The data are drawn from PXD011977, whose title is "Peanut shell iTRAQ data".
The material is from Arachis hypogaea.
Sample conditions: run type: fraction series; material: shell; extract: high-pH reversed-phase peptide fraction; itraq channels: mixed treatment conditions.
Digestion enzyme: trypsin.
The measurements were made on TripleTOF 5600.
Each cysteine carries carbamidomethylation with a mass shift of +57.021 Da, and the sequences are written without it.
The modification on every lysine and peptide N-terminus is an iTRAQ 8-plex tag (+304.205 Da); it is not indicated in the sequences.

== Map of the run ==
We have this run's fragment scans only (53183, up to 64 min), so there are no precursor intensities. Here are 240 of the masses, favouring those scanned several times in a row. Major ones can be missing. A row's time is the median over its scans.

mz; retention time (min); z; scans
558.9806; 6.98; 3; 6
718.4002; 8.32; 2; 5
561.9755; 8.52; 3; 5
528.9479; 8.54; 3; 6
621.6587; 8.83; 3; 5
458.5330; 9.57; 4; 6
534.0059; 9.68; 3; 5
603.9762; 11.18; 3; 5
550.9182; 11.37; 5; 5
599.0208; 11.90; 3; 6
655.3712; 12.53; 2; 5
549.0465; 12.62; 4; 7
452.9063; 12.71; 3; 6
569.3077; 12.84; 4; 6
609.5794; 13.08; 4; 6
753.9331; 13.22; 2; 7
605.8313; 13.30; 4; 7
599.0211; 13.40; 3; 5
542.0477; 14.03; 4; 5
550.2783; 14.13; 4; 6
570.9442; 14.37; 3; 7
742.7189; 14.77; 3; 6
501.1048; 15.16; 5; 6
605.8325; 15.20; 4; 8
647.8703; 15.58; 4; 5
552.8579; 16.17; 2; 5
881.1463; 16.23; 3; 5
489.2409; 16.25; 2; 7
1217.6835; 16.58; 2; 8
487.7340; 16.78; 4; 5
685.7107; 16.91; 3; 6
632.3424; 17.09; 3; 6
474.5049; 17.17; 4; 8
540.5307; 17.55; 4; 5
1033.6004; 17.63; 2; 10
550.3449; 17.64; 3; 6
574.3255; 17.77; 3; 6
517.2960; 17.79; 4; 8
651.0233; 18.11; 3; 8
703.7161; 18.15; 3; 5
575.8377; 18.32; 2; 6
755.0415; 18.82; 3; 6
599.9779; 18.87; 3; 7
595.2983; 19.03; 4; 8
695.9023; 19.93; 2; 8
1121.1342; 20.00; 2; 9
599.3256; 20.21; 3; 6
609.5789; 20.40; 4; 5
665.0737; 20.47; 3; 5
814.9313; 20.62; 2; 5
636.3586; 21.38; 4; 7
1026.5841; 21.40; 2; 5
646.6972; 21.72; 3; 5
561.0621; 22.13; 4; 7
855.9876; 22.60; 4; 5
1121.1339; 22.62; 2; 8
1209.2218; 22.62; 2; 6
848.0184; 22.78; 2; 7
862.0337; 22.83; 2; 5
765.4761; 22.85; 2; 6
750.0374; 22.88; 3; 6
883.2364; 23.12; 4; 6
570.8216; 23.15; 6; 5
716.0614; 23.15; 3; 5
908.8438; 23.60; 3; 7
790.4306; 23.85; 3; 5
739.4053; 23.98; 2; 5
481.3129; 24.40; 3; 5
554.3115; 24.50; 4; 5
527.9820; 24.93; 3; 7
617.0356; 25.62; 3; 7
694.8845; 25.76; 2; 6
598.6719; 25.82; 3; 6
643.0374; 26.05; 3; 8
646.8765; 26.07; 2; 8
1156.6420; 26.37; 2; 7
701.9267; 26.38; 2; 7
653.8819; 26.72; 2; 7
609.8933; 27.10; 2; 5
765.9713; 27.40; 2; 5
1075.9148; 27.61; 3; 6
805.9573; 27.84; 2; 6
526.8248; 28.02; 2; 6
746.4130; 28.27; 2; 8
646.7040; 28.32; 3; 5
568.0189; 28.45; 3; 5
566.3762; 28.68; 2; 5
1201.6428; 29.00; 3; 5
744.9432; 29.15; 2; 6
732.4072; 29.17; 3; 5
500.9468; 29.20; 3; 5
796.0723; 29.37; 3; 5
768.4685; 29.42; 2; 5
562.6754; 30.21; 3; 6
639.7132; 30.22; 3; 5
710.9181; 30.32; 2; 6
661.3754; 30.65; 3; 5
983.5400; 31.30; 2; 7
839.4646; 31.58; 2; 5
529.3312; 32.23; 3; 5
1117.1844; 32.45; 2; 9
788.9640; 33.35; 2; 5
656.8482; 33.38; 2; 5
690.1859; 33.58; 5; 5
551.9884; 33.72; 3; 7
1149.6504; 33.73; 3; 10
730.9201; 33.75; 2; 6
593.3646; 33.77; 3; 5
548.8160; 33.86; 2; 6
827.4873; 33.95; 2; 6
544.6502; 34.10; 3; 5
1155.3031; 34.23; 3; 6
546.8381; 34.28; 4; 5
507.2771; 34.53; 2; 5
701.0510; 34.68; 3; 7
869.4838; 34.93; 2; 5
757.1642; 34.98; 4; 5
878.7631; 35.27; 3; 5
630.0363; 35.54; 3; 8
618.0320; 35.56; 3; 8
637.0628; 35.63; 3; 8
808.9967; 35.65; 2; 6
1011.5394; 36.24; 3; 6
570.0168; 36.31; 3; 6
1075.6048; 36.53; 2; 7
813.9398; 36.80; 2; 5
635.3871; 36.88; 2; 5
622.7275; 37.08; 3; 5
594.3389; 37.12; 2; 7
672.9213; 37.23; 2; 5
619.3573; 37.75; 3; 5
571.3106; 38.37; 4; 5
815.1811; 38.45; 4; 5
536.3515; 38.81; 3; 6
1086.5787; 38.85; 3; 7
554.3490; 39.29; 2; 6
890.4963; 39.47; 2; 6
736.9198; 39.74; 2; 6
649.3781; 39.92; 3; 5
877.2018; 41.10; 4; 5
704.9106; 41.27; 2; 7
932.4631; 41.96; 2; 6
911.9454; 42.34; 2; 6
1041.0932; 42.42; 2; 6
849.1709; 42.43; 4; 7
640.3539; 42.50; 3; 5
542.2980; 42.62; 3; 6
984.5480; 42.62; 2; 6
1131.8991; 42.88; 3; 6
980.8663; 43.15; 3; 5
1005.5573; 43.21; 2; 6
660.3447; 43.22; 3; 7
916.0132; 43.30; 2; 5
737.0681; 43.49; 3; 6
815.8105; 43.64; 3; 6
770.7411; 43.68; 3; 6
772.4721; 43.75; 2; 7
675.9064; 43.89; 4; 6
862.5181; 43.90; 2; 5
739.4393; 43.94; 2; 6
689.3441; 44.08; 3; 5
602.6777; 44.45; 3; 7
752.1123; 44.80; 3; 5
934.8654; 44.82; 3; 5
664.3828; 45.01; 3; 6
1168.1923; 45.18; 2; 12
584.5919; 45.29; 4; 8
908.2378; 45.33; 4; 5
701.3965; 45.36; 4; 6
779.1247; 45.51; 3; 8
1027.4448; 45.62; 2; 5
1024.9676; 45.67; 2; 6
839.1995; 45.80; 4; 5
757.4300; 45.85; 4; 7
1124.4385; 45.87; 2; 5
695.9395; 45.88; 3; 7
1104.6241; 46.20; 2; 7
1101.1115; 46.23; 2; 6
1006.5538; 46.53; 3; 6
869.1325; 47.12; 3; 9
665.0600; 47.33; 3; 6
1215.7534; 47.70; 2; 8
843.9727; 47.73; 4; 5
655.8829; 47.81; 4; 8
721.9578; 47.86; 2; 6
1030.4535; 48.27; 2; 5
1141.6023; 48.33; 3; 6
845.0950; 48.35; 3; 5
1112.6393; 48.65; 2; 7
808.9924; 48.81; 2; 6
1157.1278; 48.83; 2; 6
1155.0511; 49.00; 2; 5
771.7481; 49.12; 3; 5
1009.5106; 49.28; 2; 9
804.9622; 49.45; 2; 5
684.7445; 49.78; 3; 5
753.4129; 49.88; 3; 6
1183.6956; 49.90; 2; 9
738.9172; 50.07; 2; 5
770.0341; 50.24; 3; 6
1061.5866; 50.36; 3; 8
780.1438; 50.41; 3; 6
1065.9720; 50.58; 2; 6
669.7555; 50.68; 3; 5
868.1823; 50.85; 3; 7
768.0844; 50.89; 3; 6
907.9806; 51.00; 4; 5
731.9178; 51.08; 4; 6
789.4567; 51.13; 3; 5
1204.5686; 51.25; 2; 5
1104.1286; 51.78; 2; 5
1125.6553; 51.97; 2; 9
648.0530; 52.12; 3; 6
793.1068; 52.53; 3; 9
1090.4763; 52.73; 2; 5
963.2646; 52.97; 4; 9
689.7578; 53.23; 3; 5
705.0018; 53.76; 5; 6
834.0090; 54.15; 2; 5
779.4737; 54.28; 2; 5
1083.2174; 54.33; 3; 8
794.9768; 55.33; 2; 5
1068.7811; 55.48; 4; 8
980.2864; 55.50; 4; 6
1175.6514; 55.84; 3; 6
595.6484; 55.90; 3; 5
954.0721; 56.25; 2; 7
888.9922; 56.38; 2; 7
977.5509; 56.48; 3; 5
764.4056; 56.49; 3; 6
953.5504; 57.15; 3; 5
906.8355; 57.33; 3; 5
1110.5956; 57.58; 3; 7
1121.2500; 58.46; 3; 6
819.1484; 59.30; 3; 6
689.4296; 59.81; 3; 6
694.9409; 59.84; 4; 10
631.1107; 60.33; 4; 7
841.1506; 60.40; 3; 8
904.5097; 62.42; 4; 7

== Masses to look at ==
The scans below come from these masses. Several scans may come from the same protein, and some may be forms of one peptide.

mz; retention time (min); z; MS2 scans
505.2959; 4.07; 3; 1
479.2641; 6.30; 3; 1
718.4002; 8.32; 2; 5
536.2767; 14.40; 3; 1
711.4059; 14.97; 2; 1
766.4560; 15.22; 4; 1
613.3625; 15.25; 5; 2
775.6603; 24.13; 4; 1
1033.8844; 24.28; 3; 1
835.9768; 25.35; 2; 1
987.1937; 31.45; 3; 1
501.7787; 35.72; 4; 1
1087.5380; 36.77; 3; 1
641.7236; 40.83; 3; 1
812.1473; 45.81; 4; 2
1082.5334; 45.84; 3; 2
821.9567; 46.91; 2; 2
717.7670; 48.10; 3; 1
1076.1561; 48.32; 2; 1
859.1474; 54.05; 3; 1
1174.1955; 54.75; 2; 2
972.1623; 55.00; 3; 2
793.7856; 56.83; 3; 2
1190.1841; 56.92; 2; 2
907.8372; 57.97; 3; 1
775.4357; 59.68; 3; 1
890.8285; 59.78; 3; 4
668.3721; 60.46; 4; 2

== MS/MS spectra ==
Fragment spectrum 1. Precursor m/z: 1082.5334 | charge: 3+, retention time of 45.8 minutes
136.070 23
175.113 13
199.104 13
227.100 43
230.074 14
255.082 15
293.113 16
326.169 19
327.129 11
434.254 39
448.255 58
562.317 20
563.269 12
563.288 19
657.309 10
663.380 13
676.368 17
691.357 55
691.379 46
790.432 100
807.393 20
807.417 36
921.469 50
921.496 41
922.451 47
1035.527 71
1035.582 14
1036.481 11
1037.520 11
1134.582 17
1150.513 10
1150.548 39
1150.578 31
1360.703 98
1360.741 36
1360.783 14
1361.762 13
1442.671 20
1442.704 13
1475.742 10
Candidate peptides:
- EQEVMN[Deamidated]NYEVQTDPEVLDMLDTATR | 0.60
- EQEVMNN[Deamidated]YEVQTDPEVLDMLDTATR | 0.40
Source protein: UspA domain-containing protein (Ahy_A03g016709, A0A445E443)
Identified fragments under the best match:
| m/z | ion |
|---|---|
| 448.255 | y(4) |
| 563.269 | y(5) |
| 676.368 | y(6) |
| 807.393 | y(7) |
| 922.451 | y(8) |
| 1035.527 | y(9) |
| 1134.582 | y(10) |
| 1360.703 | y(12) |
| 434.254 | b(1) |
| 562.317 | b(2) |
| 691.357 | b(3) |
| 790.432 | b(4) |
| 921.469 | b(5) |
| 1036.481 | b(6) |
| 1150.548 | b(7) |
| 1442.671 | b(9) |
| 293.113 | YE internal |

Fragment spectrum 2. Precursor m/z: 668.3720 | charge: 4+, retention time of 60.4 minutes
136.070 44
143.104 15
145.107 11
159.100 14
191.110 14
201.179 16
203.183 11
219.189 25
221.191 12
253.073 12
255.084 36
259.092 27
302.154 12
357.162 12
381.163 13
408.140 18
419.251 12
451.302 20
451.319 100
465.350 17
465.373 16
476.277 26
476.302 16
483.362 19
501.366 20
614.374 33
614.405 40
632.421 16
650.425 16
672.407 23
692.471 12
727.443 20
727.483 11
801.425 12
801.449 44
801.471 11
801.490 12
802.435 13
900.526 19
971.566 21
Candidate peptides:
- NGPVEVAFTVYEDFALYK | 0.90
Source protein: Peptidase C1A papain C-terminal domain-containing protein (Ahy_A06g027243, A0A445CN03)
Identified fragments:
| m/z | ion |
|---|---|
| 451.319 | y(1) |
| 614.374 | y(2) |
| 419.251 | b(1) |
| 476.277 | b(2) |
| 672.407 | b(4) |
| 801.449 | b(5) |
| 900.526 | b(6) |
| 408.140 | YED internal |

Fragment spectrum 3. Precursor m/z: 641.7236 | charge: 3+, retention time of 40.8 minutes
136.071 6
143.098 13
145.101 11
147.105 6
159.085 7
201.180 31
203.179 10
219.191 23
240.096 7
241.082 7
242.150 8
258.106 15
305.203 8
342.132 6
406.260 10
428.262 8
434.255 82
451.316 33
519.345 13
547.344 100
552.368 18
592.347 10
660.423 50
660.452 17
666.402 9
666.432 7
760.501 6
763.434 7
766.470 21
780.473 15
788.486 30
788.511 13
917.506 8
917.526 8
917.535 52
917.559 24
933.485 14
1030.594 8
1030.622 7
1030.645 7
Candidate peptides:
- EILQEIINNTK | 0.99
Source protein: 26S proteasome non-ATPase regulatory subunit 2 homolog (Ahy_A03g015199, A0A445E060)
Identified fragments:
| m/z | ion |
|---|---|
| 451.316 | y(1) |
| 552.368 | y(2) |
| 666.402 | y(3) |
| 434.255 | b(1) |
| 547.344 | b(2) |
| 660.423 | b(3) |
| 788.486 | b(4) |
| 917.526 | b(5) |
| 1030.622 | b(6) |
| 763.434 | y(4)-NH3 |
| 406.260 | a(1) |
| 519.345 | a(2) |
| 242.150 | LQ internal |

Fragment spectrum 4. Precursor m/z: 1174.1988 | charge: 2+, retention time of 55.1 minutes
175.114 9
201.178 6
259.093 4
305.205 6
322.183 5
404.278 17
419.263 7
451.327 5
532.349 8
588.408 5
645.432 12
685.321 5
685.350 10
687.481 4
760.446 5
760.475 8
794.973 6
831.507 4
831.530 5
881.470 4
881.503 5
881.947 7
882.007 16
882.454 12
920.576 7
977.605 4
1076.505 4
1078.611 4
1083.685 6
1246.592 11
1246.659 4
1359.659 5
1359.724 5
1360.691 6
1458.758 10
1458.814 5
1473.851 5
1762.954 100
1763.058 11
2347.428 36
Candidate peptides:
- NLLWSTTGSPLIPLVEFR | 0.90
Source protein: a variant or close relative of UspA domain-containing protein (Ahy_A03g016709, A0A445E443)
Identified fragments:
| m/z | ion |
|---|---|
| 322.183 | y(2) |
| 760.446 | y(6) |
| 1083.685 | y(9) |
| 419.263 | b(1) |
| 532.349 | b(2) |
| 645.432 | b(3) |
| 831.507 | b(4) |

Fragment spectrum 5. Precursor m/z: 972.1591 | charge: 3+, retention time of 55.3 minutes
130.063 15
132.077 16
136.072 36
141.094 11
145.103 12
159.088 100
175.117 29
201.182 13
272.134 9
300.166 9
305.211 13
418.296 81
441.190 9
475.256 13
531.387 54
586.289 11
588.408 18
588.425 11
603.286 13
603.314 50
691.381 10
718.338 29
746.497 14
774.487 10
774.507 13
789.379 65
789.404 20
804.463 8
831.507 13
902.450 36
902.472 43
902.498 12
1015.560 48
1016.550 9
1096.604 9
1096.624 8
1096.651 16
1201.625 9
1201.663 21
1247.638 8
Candidate peptides:
- LIGWGTSDDGEDYWLLAN[Deamidated]QWNR | 0.85
Source protein: Peptidase C1A papain C-terminal domain-containing protein (Ahy_A06g027243, A0A445CN03)
Identified fragments:
| m/z | ion |
|---|---|
| 175.117 | y(1) |
| 603.314 | y(4) |
| 718.338 | y(5) |
| 789.379 | y(6) |
| 902.450 | y(7) |
| 1015.560 | y(8) |
| 1201.625 | y(9) |
| 418.296 | b(1) |
| 531.387 | b(2) |
| 588.408 | b(3) |
| 774.487 | b(4) |
| 831.507 | b(5) |
| 272.134 | y(2)-NH3 |
| 586.289 | y(4)-NH3 |
| 746.497 | a(4) |

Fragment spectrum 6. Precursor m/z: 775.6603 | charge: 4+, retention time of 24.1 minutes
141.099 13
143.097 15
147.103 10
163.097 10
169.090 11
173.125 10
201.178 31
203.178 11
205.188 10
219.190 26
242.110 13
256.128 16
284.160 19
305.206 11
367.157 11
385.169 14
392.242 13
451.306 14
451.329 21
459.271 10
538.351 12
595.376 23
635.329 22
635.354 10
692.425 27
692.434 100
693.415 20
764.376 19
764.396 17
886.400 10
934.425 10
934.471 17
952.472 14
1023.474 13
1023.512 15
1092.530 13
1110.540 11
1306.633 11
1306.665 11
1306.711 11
Candidate peptides:
- SNEESTASLTVPASELSADDVPGSK | 0.90
Source protein: GBF-interacting protein 1 N-terminal domain-containing protein (DS421_19g647170, A0A6B9V6C6)
Identified fragments:
| m/z | ion |
|---|---|
| 538.351 | y(2) |
| 595.376 | y(3) |
| 692.425 | y(4) |
| 392.242 | b(1) |
| 635.329 | b(3) |
| 764.376 | b(4) |
| 1023.474 | b(7) |
| 1110.540 | b(8) |
| 934.425 | b(6)-H2O |
| 1092.530 | b(8)-H2O |
| 1306.633 | b(10)-H2O |
| 256.128 | PAS internal |
| 385.169 | PASE internal |

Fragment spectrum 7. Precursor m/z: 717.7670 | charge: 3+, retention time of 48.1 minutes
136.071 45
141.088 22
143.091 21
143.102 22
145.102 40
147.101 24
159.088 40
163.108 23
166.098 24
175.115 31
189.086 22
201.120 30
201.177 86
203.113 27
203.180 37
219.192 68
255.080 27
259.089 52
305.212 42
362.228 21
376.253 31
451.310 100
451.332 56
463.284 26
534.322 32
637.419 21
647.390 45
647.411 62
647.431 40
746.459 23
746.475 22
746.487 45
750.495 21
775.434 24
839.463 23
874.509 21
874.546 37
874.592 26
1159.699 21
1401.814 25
Candidate peptides:
- ASALVQVADIEWIK | 0.99
Source protein: RRM domain-containing protein (Ahy_B05g074493, A0A444YZ31)
Identified fragments:
| m/z | ion |
|---|---|
| 451.310 | y(1) |
| 750.495 | y(3) |
| 376.253 | b(1) |
| 463.284 | b(2) |
| 534.322 | b(3) |
| 647.411 | b(4) |
| 746.475 | b(5) |
| 874.546 | b(6) |
| 1401.814 | b(11) |

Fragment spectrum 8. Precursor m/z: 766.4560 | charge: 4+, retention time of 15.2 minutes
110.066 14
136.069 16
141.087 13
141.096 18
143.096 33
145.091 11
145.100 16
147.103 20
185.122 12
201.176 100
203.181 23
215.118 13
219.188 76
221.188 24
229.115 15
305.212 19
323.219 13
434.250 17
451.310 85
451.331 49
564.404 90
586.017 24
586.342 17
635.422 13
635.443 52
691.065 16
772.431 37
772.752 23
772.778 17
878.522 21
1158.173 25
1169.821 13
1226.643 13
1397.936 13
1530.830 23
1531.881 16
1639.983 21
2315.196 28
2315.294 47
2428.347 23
Candidate peptides:
- KKVENEDLSDEDLALK | 0.99
Source protein: 26S proteasome non-ATPase regulatory subunit 2 homolog (Ahy_A03g015199, A0A445E060)
Identified fragments:
| m/z | ion |
|---|---|
| 451.310 | y(1) |
| 564.404 | y(2) |
| 635.443 | y(3) |
| 1169.821 | b(2) |
| 1397.936 | b(4) |
| 878.522 | b(7)++ |
| 586.017 | b(7)+++ |
| 691.065 | b(10)+++ |
| 2315.294 | b(12) |
| 772.431 | b(12)+++ |
| 2428.347 | b(13) |
| 305.212 | whole tag |

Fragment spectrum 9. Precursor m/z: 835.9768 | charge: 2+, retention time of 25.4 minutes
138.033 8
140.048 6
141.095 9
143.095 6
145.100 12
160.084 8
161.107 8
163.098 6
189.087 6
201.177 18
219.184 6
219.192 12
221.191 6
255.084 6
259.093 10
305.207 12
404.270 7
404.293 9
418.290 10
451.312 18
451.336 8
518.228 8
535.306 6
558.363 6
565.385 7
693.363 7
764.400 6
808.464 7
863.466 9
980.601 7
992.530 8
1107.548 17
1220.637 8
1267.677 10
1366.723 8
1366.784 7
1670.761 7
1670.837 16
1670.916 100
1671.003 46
Candidate peptides:
- VCEAVEDLK | 0.90
Source protein: UspA domain-containing protein (Ahy_A03g016709, A0A445E443)
Identified fragments:
| m/z | ion |
|---|---|
| 451.312 | y(1) |
| 808.464 | y(4) |
| 1267.677 | y(8) |
| 404.293 | b(1) |
| 693.363 | b(3) |
| 764.400 | b(4) |
| 863.466 | b(5) |
| 992.530 | b(6) |
| 1107.548 | b(7) |
| 1220.637 | b(8) |

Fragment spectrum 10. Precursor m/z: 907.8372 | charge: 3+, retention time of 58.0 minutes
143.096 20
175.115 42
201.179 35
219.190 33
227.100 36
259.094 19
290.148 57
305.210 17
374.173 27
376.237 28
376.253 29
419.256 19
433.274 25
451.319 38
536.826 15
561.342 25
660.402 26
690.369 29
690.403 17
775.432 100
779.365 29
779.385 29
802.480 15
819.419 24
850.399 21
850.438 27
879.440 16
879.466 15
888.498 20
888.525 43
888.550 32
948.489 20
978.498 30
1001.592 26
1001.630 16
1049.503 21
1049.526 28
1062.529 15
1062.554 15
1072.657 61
Candidate peptides:
- QNLAATFVNAFVNAGFGQDK selected as M+1 | 0.20
- QNLAATFVN[Deamidated]AFVNAGFGQDK | 0.05
- QNLAATFVNAFVN[Deamidated]AGFGQDK | 0.05
Source protein: 26S proteasome non-ATPase regulatory subunit 2 homolog (Ahy_A03g015199, A0A445E060), if the peptide is right
Identified fragments under the best match:
| m/z | ion |
|---|---|
| 451.319 | y(1) |
| 433.274 | b(1) |
| 660.402 | b(3) |
| 802.480 | b(5) |
| 305.210 | whole tag |

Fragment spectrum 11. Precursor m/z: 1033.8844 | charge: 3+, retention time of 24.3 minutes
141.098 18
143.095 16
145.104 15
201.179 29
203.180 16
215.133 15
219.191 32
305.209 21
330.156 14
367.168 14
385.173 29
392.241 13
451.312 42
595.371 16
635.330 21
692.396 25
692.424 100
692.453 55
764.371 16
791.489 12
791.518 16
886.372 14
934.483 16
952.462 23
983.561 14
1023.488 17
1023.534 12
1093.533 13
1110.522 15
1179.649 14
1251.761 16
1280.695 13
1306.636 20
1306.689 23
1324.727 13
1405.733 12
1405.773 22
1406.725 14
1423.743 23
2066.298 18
Same neutral mass as scan 6, in a different charge state and at about the same time. The peaks in common include scan 6's b(1), b(3), b(4), b(7), b(8), y(3) and y(4).
Candidate peptides:
- SNEESTASLTVPASELSADDVPGSK | 0.90
Source protein: GBF-interacting protein 1 N-terminal domain-containing protein (DS421_19g647170, A0A6B9V6C6)
Identified fragments:
| m/z | ion |
|---|---|
| 451.312 | y(1) |
| 595.371 | y(3) |
| 692.424 | y(4) |
| 791.489 | y(5) |
| 392.241 | b(1) |
| 635.330 | b(3) |
| 764.371 | b(4) |
| 952.462 | b(6) |
| 1023.488 | b(7) |
| 1110.522 | b(8) |
| 1306.636 | b(10)-H2O |
| 385.173 | PASE internal |

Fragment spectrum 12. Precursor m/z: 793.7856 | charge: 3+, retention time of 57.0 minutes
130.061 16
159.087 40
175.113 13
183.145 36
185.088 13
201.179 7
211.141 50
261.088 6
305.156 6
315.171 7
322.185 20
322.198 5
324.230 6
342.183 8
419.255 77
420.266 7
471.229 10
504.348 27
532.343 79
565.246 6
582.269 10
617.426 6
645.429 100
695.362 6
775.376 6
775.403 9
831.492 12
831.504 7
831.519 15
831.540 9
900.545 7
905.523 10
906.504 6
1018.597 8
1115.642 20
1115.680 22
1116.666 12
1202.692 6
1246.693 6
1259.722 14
Candidate peptides:
- NILWSTTGSPLIPLMEFR | 0.90
Source protein: UspA domain-containing protein (Ahy_A03g016709, A0A445E443)
Identified fragments:
| m/z | ion |
|---|---|
| 322.185 | y(2) |
| 582.269 | y(4) |
| 695.362 | y(5) |
| 1115.642 | y(9) |
| 419.255 | b(1) |
| 532.343 | b(2) |
| 645.429 | b(3) |
| 831.504 | b(4) |
| 305.156 | y(2)-NH3 |
| 565.246 | y(4)-NH3 |
| 775.376 | y(6)-NH3 |
| 1246.693 | b(9)-H2O |
| 504.348 | a(2) |
| 617.426 | a(3) |
| 324.230 | PLI internal |
| 342.183 | PLM internal |
| 471.229 | PLME internal |

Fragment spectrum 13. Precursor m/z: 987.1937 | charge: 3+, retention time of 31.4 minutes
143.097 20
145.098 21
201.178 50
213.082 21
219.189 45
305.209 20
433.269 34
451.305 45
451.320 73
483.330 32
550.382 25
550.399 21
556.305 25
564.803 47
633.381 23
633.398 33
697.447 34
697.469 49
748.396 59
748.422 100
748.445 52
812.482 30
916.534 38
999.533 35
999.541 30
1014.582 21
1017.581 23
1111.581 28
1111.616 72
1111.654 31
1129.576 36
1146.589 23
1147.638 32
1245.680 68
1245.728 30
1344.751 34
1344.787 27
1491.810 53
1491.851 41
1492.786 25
Candidate peptides:
- QTVDPATEVVFNENPDSN[Deamidated]FVK | 0.95
Source protein: beta-glucosidase (Ahy_B07g088346, A0A444YE88)
Identified fragments:
| m/z | ion |
|---|---|
| 451.320 | y(1) |
| 550.382 | y(2) |
| 697.447 | y(3) |
| 812.482 | y(4) |
| 1111.581 | y(7) |
| 556.305 | y(7)++ |
| 433.269 | b(1) |
| 633.381 | b(3) |
| 748.422 | b(4) |
| 1146.589 | b(8) |
| 1245.680 | b(9) |
| 1344.751 | b(10) |
| 1491.810 | b(11) |
| 999.541 | b(7)-H2O |
| 1129.576 | b(8)-NH3 |

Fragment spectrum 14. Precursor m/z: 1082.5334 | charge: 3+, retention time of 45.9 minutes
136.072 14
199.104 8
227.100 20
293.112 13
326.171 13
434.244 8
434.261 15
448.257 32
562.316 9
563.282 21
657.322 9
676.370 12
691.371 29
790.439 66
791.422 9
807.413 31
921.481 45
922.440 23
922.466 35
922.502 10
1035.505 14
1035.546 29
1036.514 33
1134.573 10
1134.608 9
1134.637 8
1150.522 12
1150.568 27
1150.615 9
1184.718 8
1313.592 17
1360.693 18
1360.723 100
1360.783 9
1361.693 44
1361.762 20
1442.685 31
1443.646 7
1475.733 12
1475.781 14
Candidate peptides:
- EQEVMN[Deamidated]NYEVQTDPEVLDMLDTATR | 0.40
- EQEVMNNYEVQTDPEVLDMLDTATR selected as M+1 | 0.35
- EQEVMNN[Deamidated]YEVQTDPEVLDMLDTATR | 0.20
Source protein: UspA domain-containing protein (Ahy_A03g016709, A0A445E443)
Identified fragments under the best match:
| m/z | ion |
|---|---|
| 448.257 | y(4) |
| 563.282 | y(5) |
| 676.370 | y(6) |
| 807.413 | y(7) |
| 922.440 | y(8) |
| 1035.505 | y(9) |
| 1134.573 | y(10) |
| 1360.693 | y(12) |
| 1475.733 | y(13) |
| 434.261 | b(1) |
| 562.316 | b(2) |
| 691.371 | b(3) |
| 790.439 | b(4) |
| 921.481 | b(5) |
| 1036.514 | b(6) |
| 1150.522 | b(7) |
| 1313.592 | b(8) |
| 1442.685 | b(9) |

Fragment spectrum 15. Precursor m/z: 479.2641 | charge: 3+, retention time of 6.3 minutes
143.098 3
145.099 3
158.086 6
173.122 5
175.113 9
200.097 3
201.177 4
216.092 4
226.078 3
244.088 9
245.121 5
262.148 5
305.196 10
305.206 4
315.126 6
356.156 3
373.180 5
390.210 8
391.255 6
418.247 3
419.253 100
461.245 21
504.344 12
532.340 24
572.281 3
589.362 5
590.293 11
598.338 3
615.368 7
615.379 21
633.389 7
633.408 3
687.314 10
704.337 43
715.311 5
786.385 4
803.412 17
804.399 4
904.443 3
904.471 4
Candidate peptides:
- NITVNEAQSR | 0.99
Source protein: RRM domain-containing protein (Ahy_A07g036296, A0A445CFS4)
Identified fragments:
| m/z | ion |
|---|---|
| 262.148 | y(2) |
| 390.210 | y(3) |
| 461.245 | y(4) |
| 590.293 | y(5) |
| 704.337 | y(6) |
| 803.412 | y(7) |
| 904.443 | y(8) |
| 419.253 | b(1) |
| 532.340 | b(2) |
| 633.389 | b(3) |
| 245.121 | y(2)-NH3 |
| 373.180 | y(3)-NH3 |
| 572.281 | y(5)-H2O |
| 687.314 | y(6)-NH3 |
| 786.385 | y(7)-NH3 |
| 615.379 | b(3)-H2O |
| 391.255 | a(1) |
| 504.344 | a(2) |

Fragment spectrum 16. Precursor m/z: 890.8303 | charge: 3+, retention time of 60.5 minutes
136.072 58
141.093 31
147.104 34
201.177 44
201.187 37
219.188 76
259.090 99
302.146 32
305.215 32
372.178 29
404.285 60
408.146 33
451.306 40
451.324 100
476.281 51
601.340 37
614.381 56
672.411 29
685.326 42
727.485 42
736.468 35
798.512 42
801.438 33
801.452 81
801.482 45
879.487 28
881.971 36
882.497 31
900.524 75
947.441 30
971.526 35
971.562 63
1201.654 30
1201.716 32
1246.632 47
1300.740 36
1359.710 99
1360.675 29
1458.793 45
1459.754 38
Same neutral mass as scan 2, in a different charge state and at about the same time. Shared peaks include scan 2's b(2), b(4), b(5), b(6), y(1) and y(2).
Candidate peptides:
- NGPVEVAFTVYEDFALYK | 0.90
Source protein: Peptidase C1A papain C-terminal domain-containing protein (Ahy_A06g027243, A0A445CN03)
Identified fragments:
| m/z | ion |
|---|---|
| 451.324 | y(1) |
| 614.381 | y(2) |
| 727.485 | y(3) |
| 798.512 | y(4) |
| 476.281 | b(2) |
| 672.411 | b(4) |
| 801.438 | b(5) |
| 900.524 | b(6) |
| 971.562 | b(7) |
| 882.497 | b(6)-H2O |
| 1201.654 | b(9)-H2O |
| 1300.740 | b(10)-H2O |
| 408.146 | YED internal |
| 305.215 | whole tag |

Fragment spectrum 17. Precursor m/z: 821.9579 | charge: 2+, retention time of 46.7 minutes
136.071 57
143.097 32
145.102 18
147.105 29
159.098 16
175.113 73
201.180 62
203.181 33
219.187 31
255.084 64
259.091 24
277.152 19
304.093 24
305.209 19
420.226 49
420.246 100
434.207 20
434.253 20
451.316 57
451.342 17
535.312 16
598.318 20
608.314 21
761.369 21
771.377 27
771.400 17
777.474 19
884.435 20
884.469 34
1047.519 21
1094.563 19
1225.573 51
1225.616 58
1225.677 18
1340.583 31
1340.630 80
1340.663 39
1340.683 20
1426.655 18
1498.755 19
Candidate peptides: no peptide assigned

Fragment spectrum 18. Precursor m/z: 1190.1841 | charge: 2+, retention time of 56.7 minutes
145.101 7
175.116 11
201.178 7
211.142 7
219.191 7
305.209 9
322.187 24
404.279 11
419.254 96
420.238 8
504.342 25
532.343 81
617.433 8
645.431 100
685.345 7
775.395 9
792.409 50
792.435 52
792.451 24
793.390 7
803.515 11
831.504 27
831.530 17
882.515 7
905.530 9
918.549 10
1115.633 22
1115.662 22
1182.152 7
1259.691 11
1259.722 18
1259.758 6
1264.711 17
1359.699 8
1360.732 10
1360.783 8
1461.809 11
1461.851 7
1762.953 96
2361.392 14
The same neutral mass as scan 12, in a different charge state and at about the same time. Shared peaks include scan 12's b(1), b(2), b(3), b(4), y(2) and y(9).
Candidate peptides:
- NILWSTTGSPLIPLMEFR | 0.99
Source protein: UspA domain-containing protein (Ahy_A03g016709, A0A445E443)
Identified fragments:
| m/z | ion |
|---|---|
| 175.116 | y(1) |
| 322.187 | y(2) |
| 792.409 | y(6) |
| 1115.633 | y(9) |
| 1259.691 | y(11) |
| 1360.732 | y(12) |
| 419.254 | b(1) |
| 532.343 | b(2) |
| 645.431 | b(3) |
| 831.504 | b(4) |
| 918.549 | b(5) |
| 775.395 | y(6)-NH3 |
| 504.342 | a(2) |
| 617.433 | a(3) |
| 803.515 | a(4) |

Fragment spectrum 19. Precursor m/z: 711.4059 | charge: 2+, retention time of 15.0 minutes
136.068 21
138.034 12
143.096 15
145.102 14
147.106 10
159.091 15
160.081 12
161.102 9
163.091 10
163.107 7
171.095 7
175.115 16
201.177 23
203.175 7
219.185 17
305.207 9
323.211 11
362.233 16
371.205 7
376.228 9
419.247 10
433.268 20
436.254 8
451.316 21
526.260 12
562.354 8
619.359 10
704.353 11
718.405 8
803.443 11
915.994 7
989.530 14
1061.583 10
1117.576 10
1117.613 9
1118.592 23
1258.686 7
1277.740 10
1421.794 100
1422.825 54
Candidate peptides:
- GAWVAASSNVR | 0.90
Source protein: Metallo-beta-lactamase domain-containing protein (Ahy_B09g099869, A0A444XV60)
Identified fragments:
| m/z | ion |
|---|---|
| 803.443 | y(8) |
| 989.530 | y(9) |
| 362.233 | b(1) |
| 433.268 | b(2) |
| 619.359 | b(3) |
| 718.405 | b(4) |
| 371.205 | y(3)-NH3 |
| 159.091 | W immonium |

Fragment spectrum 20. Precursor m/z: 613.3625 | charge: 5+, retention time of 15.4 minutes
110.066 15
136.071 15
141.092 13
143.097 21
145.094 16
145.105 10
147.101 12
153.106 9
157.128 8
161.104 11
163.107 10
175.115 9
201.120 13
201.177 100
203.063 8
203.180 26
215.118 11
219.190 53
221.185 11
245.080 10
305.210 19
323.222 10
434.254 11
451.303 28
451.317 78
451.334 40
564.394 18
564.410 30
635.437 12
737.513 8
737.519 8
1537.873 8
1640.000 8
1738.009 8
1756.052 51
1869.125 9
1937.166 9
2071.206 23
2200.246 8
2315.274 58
Same neutral mass as scan 8, at another charge and at about the same time. The peaks in common include that scan's b(12), y(1), y(2) and y(3).
Candidate peptides:
- KKVENEDLSDEDLALK | 0.99
Source protein: 26S proteasome non-ATPase regulatory subunit 2 homolog (Ahy_A03g015199, A0A445E060)
Identified fragments:
| m/z | ion |
|---|---|
| 451.317 | y(1) |
| 564.410 | y(2) |
| 635.437 | y(3) |
| 737.513 | b(1) |
| 1756.052 | b(7) |
| 1869.125 | b(8) |
| 2071.206 | b(10) |
| 2200.246 | b(11) |
| 2315.274 | b(12) |
| 1738.009 | b(7)-H2O |

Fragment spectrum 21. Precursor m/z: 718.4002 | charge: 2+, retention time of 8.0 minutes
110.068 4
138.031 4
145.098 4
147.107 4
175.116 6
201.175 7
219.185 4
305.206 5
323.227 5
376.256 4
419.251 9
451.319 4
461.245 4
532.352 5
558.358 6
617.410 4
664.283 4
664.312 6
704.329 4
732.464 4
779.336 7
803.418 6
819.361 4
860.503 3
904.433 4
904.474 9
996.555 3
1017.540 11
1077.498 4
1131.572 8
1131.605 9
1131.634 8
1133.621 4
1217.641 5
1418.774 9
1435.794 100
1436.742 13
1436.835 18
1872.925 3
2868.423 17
Same neutral mass as scan 15, in a different charge state, but 2 min later. Shared peaks include that scan's b(1), y(4), y(6) and y(8).
Candidate peptides:
- NITVNEAQSR | 0.90
Source protein: RRM domain-containing protein (Ahy_A07g036296, A0A445CFS4)
Identified fragments:
| m/z | ion |
|---|---|
| 175.116 | y(1) |
| 461.245 | y(4) |
| 704.329 | y(6) |
| 904.433 | y(8) |
| 1017.540 | y(9) |
| 419.251 | b(1) |
| 732.464 | b(4) |

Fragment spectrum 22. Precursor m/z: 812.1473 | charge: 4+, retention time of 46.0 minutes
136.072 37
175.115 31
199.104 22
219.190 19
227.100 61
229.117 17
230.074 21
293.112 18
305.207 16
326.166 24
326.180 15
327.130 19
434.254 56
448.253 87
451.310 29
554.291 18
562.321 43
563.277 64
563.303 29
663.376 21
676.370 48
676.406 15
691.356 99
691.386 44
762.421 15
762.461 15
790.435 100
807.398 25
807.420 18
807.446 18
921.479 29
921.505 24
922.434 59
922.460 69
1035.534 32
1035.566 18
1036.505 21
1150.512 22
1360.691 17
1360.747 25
Candidate peptides:
- EQEVMN[Deamidated]NYEVQTDPEVLDMLDTATR | 0.70
- EQEVMNNYEVQTDPEVLDMLDTATR selected as M+1 | 0.20
- EQEVMNN[Deamidated]YEVQTDPEVLDMLDTATR | 0.05
Source protein: UspA domain-containing protein (Ahy_A03g016709, A0A445E443)
Identified fragments under the best match:
| m/z | ion |
|---|---|
| 448.253 | y(4) |
| 563.277 | y(5) |
| 676.370 | y(6) |
| 807.398 | y(7) |
| 922.434 | y(8) |
| 1035.534 | y(9) |
| 1360.691 | y(12) |
| 434.254 | b(1) |
| 562.321 | b(2) |
| 691.356 | b(3) |
| 790.435 | b(4) |
| 921.479 | b(5) |
| 1036.505 | b(6) |
| 663.376 | a(3) |
| 554.291 | PEVLD internal |

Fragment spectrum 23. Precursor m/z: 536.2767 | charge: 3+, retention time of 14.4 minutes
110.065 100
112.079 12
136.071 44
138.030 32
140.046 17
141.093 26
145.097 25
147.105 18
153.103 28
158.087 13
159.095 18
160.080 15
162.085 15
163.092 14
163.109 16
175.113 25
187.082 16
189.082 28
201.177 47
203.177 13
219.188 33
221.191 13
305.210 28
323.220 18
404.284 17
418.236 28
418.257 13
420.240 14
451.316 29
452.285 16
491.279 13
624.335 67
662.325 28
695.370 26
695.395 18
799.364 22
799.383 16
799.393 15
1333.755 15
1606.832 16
Candidate peptides:
- FGDAIHEDVGSR | 0.90
Source protein: Eukaryotic translation initiation factor 3 subunit G (Ahy_A05g025397, A0A445D8K7)
Identified fragments:
| m/z | ion |
|---|---|
| 418.236 | y(4) |
| 799.364 | y(7) |
| 452.285 | b(1) |
| 624.335 | b(3) |
| 695.370 | b(4) |

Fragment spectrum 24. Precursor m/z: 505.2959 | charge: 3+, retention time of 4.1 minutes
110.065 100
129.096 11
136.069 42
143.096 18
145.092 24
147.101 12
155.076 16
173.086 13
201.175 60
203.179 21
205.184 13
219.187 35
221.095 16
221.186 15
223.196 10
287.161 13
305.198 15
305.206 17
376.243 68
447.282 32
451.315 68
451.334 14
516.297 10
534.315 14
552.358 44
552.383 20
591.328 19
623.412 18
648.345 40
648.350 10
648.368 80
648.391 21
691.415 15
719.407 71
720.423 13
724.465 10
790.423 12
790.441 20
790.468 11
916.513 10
Candidate peptides:
- AASGGAATATK | 0.99
Source protein: DM2 domain-containing protein (Ahy_Scaffold1g107275, A0A444WV91)
Identified fragments:
| m/z | ion |
|---|---|
| 451.315 | y(1) |
| 552.358 | y(2) |
| 623.412 | y(3) |
| 724.465 | y(4) |
| 376.243 | b(1) |
| 447.282 | b(2) |
| 534.315 | b(3) |
| 648.368 | b(5) |
| 719.407 | b(6) |
| 790.441 | b(7) |

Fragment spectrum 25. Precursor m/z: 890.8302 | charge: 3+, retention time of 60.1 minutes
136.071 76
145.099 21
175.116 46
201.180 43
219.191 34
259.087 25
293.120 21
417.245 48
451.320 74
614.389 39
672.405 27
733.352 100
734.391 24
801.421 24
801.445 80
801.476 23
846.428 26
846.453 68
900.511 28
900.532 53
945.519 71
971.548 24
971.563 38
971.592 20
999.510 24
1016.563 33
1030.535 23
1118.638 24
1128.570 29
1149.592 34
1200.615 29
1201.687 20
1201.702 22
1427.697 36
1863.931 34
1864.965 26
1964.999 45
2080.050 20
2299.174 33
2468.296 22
Same precursor as scan 16 and at about the same time. The peaks in common include that scan's b(4), b(5), b(6), b(7), y(1) and y(2).
Candidate peptides:
- NGPVEVAFTVYEDFALYK | 0.90
Source protein: Peptidase C1A papain C-terminal domain-containing protein (Ahy_A06g027243, A0A445CN03)
Identified fragments:
| m/z | ion |
|---|---|
| 451.320 | y(1) |
| 614.389 | y(2) |
| 672.405 | b(4) |
| 801.445 | b(5) |
| 900.511 | b(6) |
| 971.548 | b(7) |

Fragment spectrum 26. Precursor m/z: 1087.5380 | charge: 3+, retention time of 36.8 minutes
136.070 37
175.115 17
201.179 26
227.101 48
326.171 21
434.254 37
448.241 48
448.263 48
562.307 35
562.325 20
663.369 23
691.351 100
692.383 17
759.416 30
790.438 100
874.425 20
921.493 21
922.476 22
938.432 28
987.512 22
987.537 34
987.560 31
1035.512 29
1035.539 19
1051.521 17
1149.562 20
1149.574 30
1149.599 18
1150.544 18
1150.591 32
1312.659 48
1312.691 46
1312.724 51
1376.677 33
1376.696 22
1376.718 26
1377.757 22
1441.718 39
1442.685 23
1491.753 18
Candidate peptides:
- EQEVMNNYEVQTDPEVLDM[Oxidation]LDTATR | 0.90
Source protein: UspA domain-containing protein (Ahy_A03g016709, A0A445E443)
Identified fragments:
| m/z | ion |
|---|---|
| 448.263 | y(4) |
| 938.432 | y(8) |
| 1051.521 | y(9) |
| 1150.591 | y(10) |
| 1376.677 | y(12) |
| 434.254 | b(1) |
| 562.307 | b(2) |
| 691.351 | b(3) |
| 790.438 | b(4) |
| 1035.512 | b(6) |
| 1149.562 | b(7) |
| 987.512 | y(9)-CH4SO |
| 663.369 | a(3) |
| 326.171 | PEV internal |

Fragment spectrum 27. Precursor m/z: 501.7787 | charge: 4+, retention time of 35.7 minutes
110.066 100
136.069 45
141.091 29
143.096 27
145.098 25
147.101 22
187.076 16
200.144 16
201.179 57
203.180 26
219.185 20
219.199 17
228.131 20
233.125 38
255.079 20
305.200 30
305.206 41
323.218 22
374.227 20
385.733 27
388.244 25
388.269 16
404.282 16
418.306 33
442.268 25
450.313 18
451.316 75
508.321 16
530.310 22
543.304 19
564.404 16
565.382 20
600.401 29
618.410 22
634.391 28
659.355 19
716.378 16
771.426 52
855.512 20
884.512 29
Candidate peptides:
- SLEHLLQYGEQNIR | 0.90
Source protein: 26S proteasome non-ATPase regulatory subunit 2 homolog (Ahy_A03g015199, A0A445E060)
Identified fragments:
| m/z | ion |
|---|---|
| 530.310 | y(4) |
| 659.355 | y(5) |
| 716.378 | y(6) |
| 771.426 | b(4) |
| 884.512 | b(5) |

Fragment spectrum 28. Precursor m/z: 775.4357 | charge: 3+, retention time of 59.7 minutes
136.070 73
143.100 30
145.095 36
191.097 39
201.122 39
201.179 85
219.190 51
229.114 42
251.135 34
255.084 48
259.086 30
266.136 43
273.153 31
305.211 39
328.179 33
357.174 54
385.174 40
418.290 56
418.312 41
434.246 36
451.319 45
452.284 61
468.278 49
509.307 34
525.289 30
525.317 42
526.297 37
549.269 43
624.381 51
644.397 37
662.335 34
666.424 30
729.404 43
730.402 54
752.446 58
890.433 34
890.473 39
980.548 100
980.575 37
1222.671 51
Candidate peptides:
- YGVQIDIEVLDLLDTASR | 0.90
Source protein: a variant or close relative of UspA domain-containing protein (Ahy_A03g016709, A0A445E443)
Identified fragments:
| m/z | ion |
|---|---|
| 434.246 | y(4) |
| 549.269 | y(5) |
| 662.335 | y(6) |
| 890.473 | y(8) |
| 730.402 | y(13)++ |
| 468.278 | b(1) |
| 525.289 | b(2) |
| 624.381 | b(3) |
| 980.548 | b(6) |
| 1222.671 | b(8) |
| 266.136 | y(5)-H2O++ |

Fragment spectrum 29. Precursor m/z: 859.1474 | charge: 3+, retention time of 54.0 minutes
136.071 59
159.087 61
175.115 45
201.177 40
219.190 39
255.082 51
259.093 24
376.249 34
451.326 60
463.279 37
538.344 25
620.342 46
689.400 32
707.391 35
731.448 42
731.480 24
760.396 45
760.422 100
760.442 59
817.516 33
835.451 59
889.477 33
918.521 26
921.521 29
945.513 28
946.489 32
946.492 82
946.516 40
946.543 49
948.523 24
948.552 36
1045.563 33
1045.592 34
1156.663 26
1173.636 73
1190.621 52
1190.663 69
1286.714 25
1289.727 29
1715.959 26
Candidate peptides:
- ASPEAWVQLVNQLQSGSLSTR | 0.99
Source protein: beta-glucosidase (Ahy_B07g088346, A0A444YE88)
Identified fragments:
| m/z | ion |
|---|---|
| 620.342 | y(6) |
| 948.523 | y(9) |
| 1190.621 | y(11) |
| 376.249 | b(1) |
| 463.279 | b(2) |
| 760.422 | b(5) |
| 946.492 | b(6) |
| 1045.563 | b(7) |
| 1173.636 | b(8) |
| 1286.714 | b(9) |

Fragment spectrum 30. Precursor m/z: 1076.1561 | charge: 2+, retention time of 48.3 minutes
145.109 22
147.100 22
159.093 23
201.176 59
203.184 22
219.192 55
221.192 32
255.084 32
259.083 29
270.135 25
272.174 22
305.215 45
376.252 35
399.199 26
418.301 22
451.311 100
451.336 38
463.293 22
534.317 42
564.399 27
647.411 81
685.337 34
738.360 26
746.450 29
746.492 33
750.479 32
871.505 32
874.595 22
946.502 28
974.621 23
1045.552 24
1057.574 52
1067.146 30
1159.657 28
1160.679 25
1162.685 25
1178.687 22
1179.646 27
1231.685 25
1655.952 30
The same neutral mass as scan 7, at another charge and at about the same time. The peaks in common include that scan's b(1), b(3), b(4), y(1) and y(3).
Candidate peptides:
- ASALVQVADIEWIK | 0.99
Source protein: RRM domain-containing protein (Ahy_B05g074493, A0A444YZ31)
Identified fragments:
| m/z | ion |
|---|---|
| 451.311 | y(1) |
| 564.399 | y(2) |
| 750.479 | y(3) |
| 1178.687 | y(7) |
| 376.252 | b(1) |
| 534.317 | b(3) |
| 647.411 | b(4) |
| 1159.657 | b(9) |
| 1160.679 | y(7)-H2O |
| 1067.146 | p-H2O++ |
| 159.093 | W immonium |

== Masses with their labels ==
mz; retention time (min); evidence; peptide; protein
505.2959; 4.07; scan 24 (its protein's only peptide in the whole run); AASGGAATATK; DM2 domain-containing protein (A0A444WV91) (rests on one peptide)
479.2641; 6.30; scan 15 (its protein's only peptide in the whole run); NITVNEAQSR; RRM domain-containing protein (A0A445CFS4) (rests on one peptide)
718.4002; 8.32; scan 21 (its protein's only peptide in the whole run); NITVNEAQSR; RRM domain-containing protein (A0A445CFS4) (rests on one peptide)
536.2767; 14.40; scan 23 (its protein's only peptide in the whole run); FGDAIHEDVGSR; Eukaryotic translation initiation factor 3 subunit G (A0A445D8K7) (rests on one peptide)
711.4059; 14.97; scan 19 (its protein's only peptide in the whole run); GAWVAASSNVR; Metallo-beta-lactamase domain-containing protein (A0A444XV60) (rests on one peptide)
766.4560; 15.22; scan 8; KKVENEDLSDEDLALK; 26S proteasome non-ATPase regulatory subunit 2 homolog (A0A445E060)
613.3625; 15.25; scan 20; KKVENEDLSDEDLALK; 26S proteasome non-ATPase regulatory subunit 2 homolog (A0A445E060)
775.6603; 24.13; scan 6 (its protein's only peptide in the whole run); SNEESTASLTVPASELSADDVPGSK; GBF-interacting protein 1 N-terminal domain-containing protein (A0A6B9V6C6) (rests on one peptide)
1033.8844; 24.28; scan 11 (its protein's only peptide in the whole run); SNEESTASLTVPASELSADDVPGSK; GBF-interacting protein 1 N-terminal domain-containing protein (A0A6B9V6C6) (rests on one peptide)
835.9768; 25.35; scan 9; VCEAVEDLK; UspA domain-containing protein (A0A445E443)
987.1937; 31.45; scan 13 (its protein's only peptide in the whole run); QTVDPATEVVFNENPDSN[Deamidated]FVK; beta-glucosidase (A0A444YE88) (rests on one peptide)
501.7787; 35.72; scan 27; SLEHLLQYGEQNIR; 26S proteasome non-ATPase regulatory subunit 2 homolog (A0A445E060)
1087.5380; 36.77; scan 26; EQEVMNNYEVQTDPEVLDM[Oxidation]LDTATR; UspA domain-containing protein (A0A445E443)
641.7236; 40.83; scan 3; EILQEIINNTK; 26S proteasome non-ATPase regulatory subunit 2 homolog (A0A445E060)
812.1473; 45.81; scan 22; EQEVMN[Deamidated]NYEVQTDPEVLDMLDTATR (modification uncertain); UspA domain-containing protein (A0A445E443)
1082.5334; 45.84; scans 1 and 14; EQEVMN[Deamidated]NYEVQTDPEVLDMLDTATR (site uncertain); UspA domain-containing protein (A0A445E443)
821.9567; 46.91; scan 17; unassigned; -
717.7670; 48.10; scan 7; ASALVQVADIEWIK; RRM domain-containing protein (A0A444YZ31)
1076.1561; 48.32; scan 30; ASALVQVADIEWIK; RRM domain-containing protein (A0A444YZ31)
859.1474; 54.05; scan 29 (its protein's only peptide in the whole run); ASPEAWVQLVNQLQSGSLSTR; beta-glucosidase (A0A444YE88) (rests on one peptide)
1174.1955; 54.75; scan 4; NLLWSTTGSPLIPLVEFR; a variant or close relative of UspA domain-containing protein (A0A445E443)
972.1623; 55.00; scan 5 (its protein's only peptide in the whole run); LIGWGTSDDGEDYWLLAN[Deamidated]QWNR; Peptidase C1A papain C-terminal domain-containing protein (A0A445CN03) (rests on one peptide)
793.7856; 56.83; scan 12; NILWSTTGSPLIPLMEFR; UspA domain-containing protein (A0A445E443)
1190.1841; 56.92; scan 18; NILWSTTGSPLIPLMEFR; UspA domain-containing protein (A0A445E443)
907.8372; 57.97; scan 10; QNLAATFVNAFVNAGFGQDK selected as M+1 (only a guess); 26S proteasome non-ATPase regulatory subunit 2 homolog (A0A445E060), if the peptide is right
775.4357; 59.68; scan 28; YGVQIDIEVLDLLDTASR; a variant or close relative of UspA domain-containing protein (A0A445E443)
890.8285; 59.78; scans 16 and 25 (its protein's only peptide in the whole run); NGPVEVAFTVYEDFALYK; Peptidase C1A papain C-terminal domain-containing protein (A0A445CN03) (rests on one peptide)
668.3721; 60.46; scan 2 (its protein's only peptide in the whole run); NGPVEVAFTVYEDFALYK; Peptidase C1A papain C-terminal domain-containing protein (A0A445CN03) (rests on one peptide)

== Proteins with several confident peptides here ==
- Scans 1, 4, 9, 12, 14, 18, 22, 26 and 28: 5 peptides of UspA domain-containing protein (Ahy_A03g016709, A0A445E443) or of its close relatives.
- Scans 2, 5, 16 and 25: 2 peptides of Peptidase C1A papain C-terminal domain-containing protein (Ahy_A06g027243, A0A445CN03). These scans cover residues 217-234 and 253-274 of its 324 residues.
- Scans 3, 8, 20 and 27: 3 peptides of 26S proteasome non-ATPase regulatory subunit 2 homolog (Ahy_A03g015199, A0A445E060). These scans cover residues 29-44, 311-321 and 654-667 of its 889 residues. Scan 10 may belong here too.
- Scans 13 and 29: 2 peptides of beta-glucosidase (Ahy_B07g088346, A0A444YE88). These scans cover residues 91-111 and 479-499 of its 630 residues.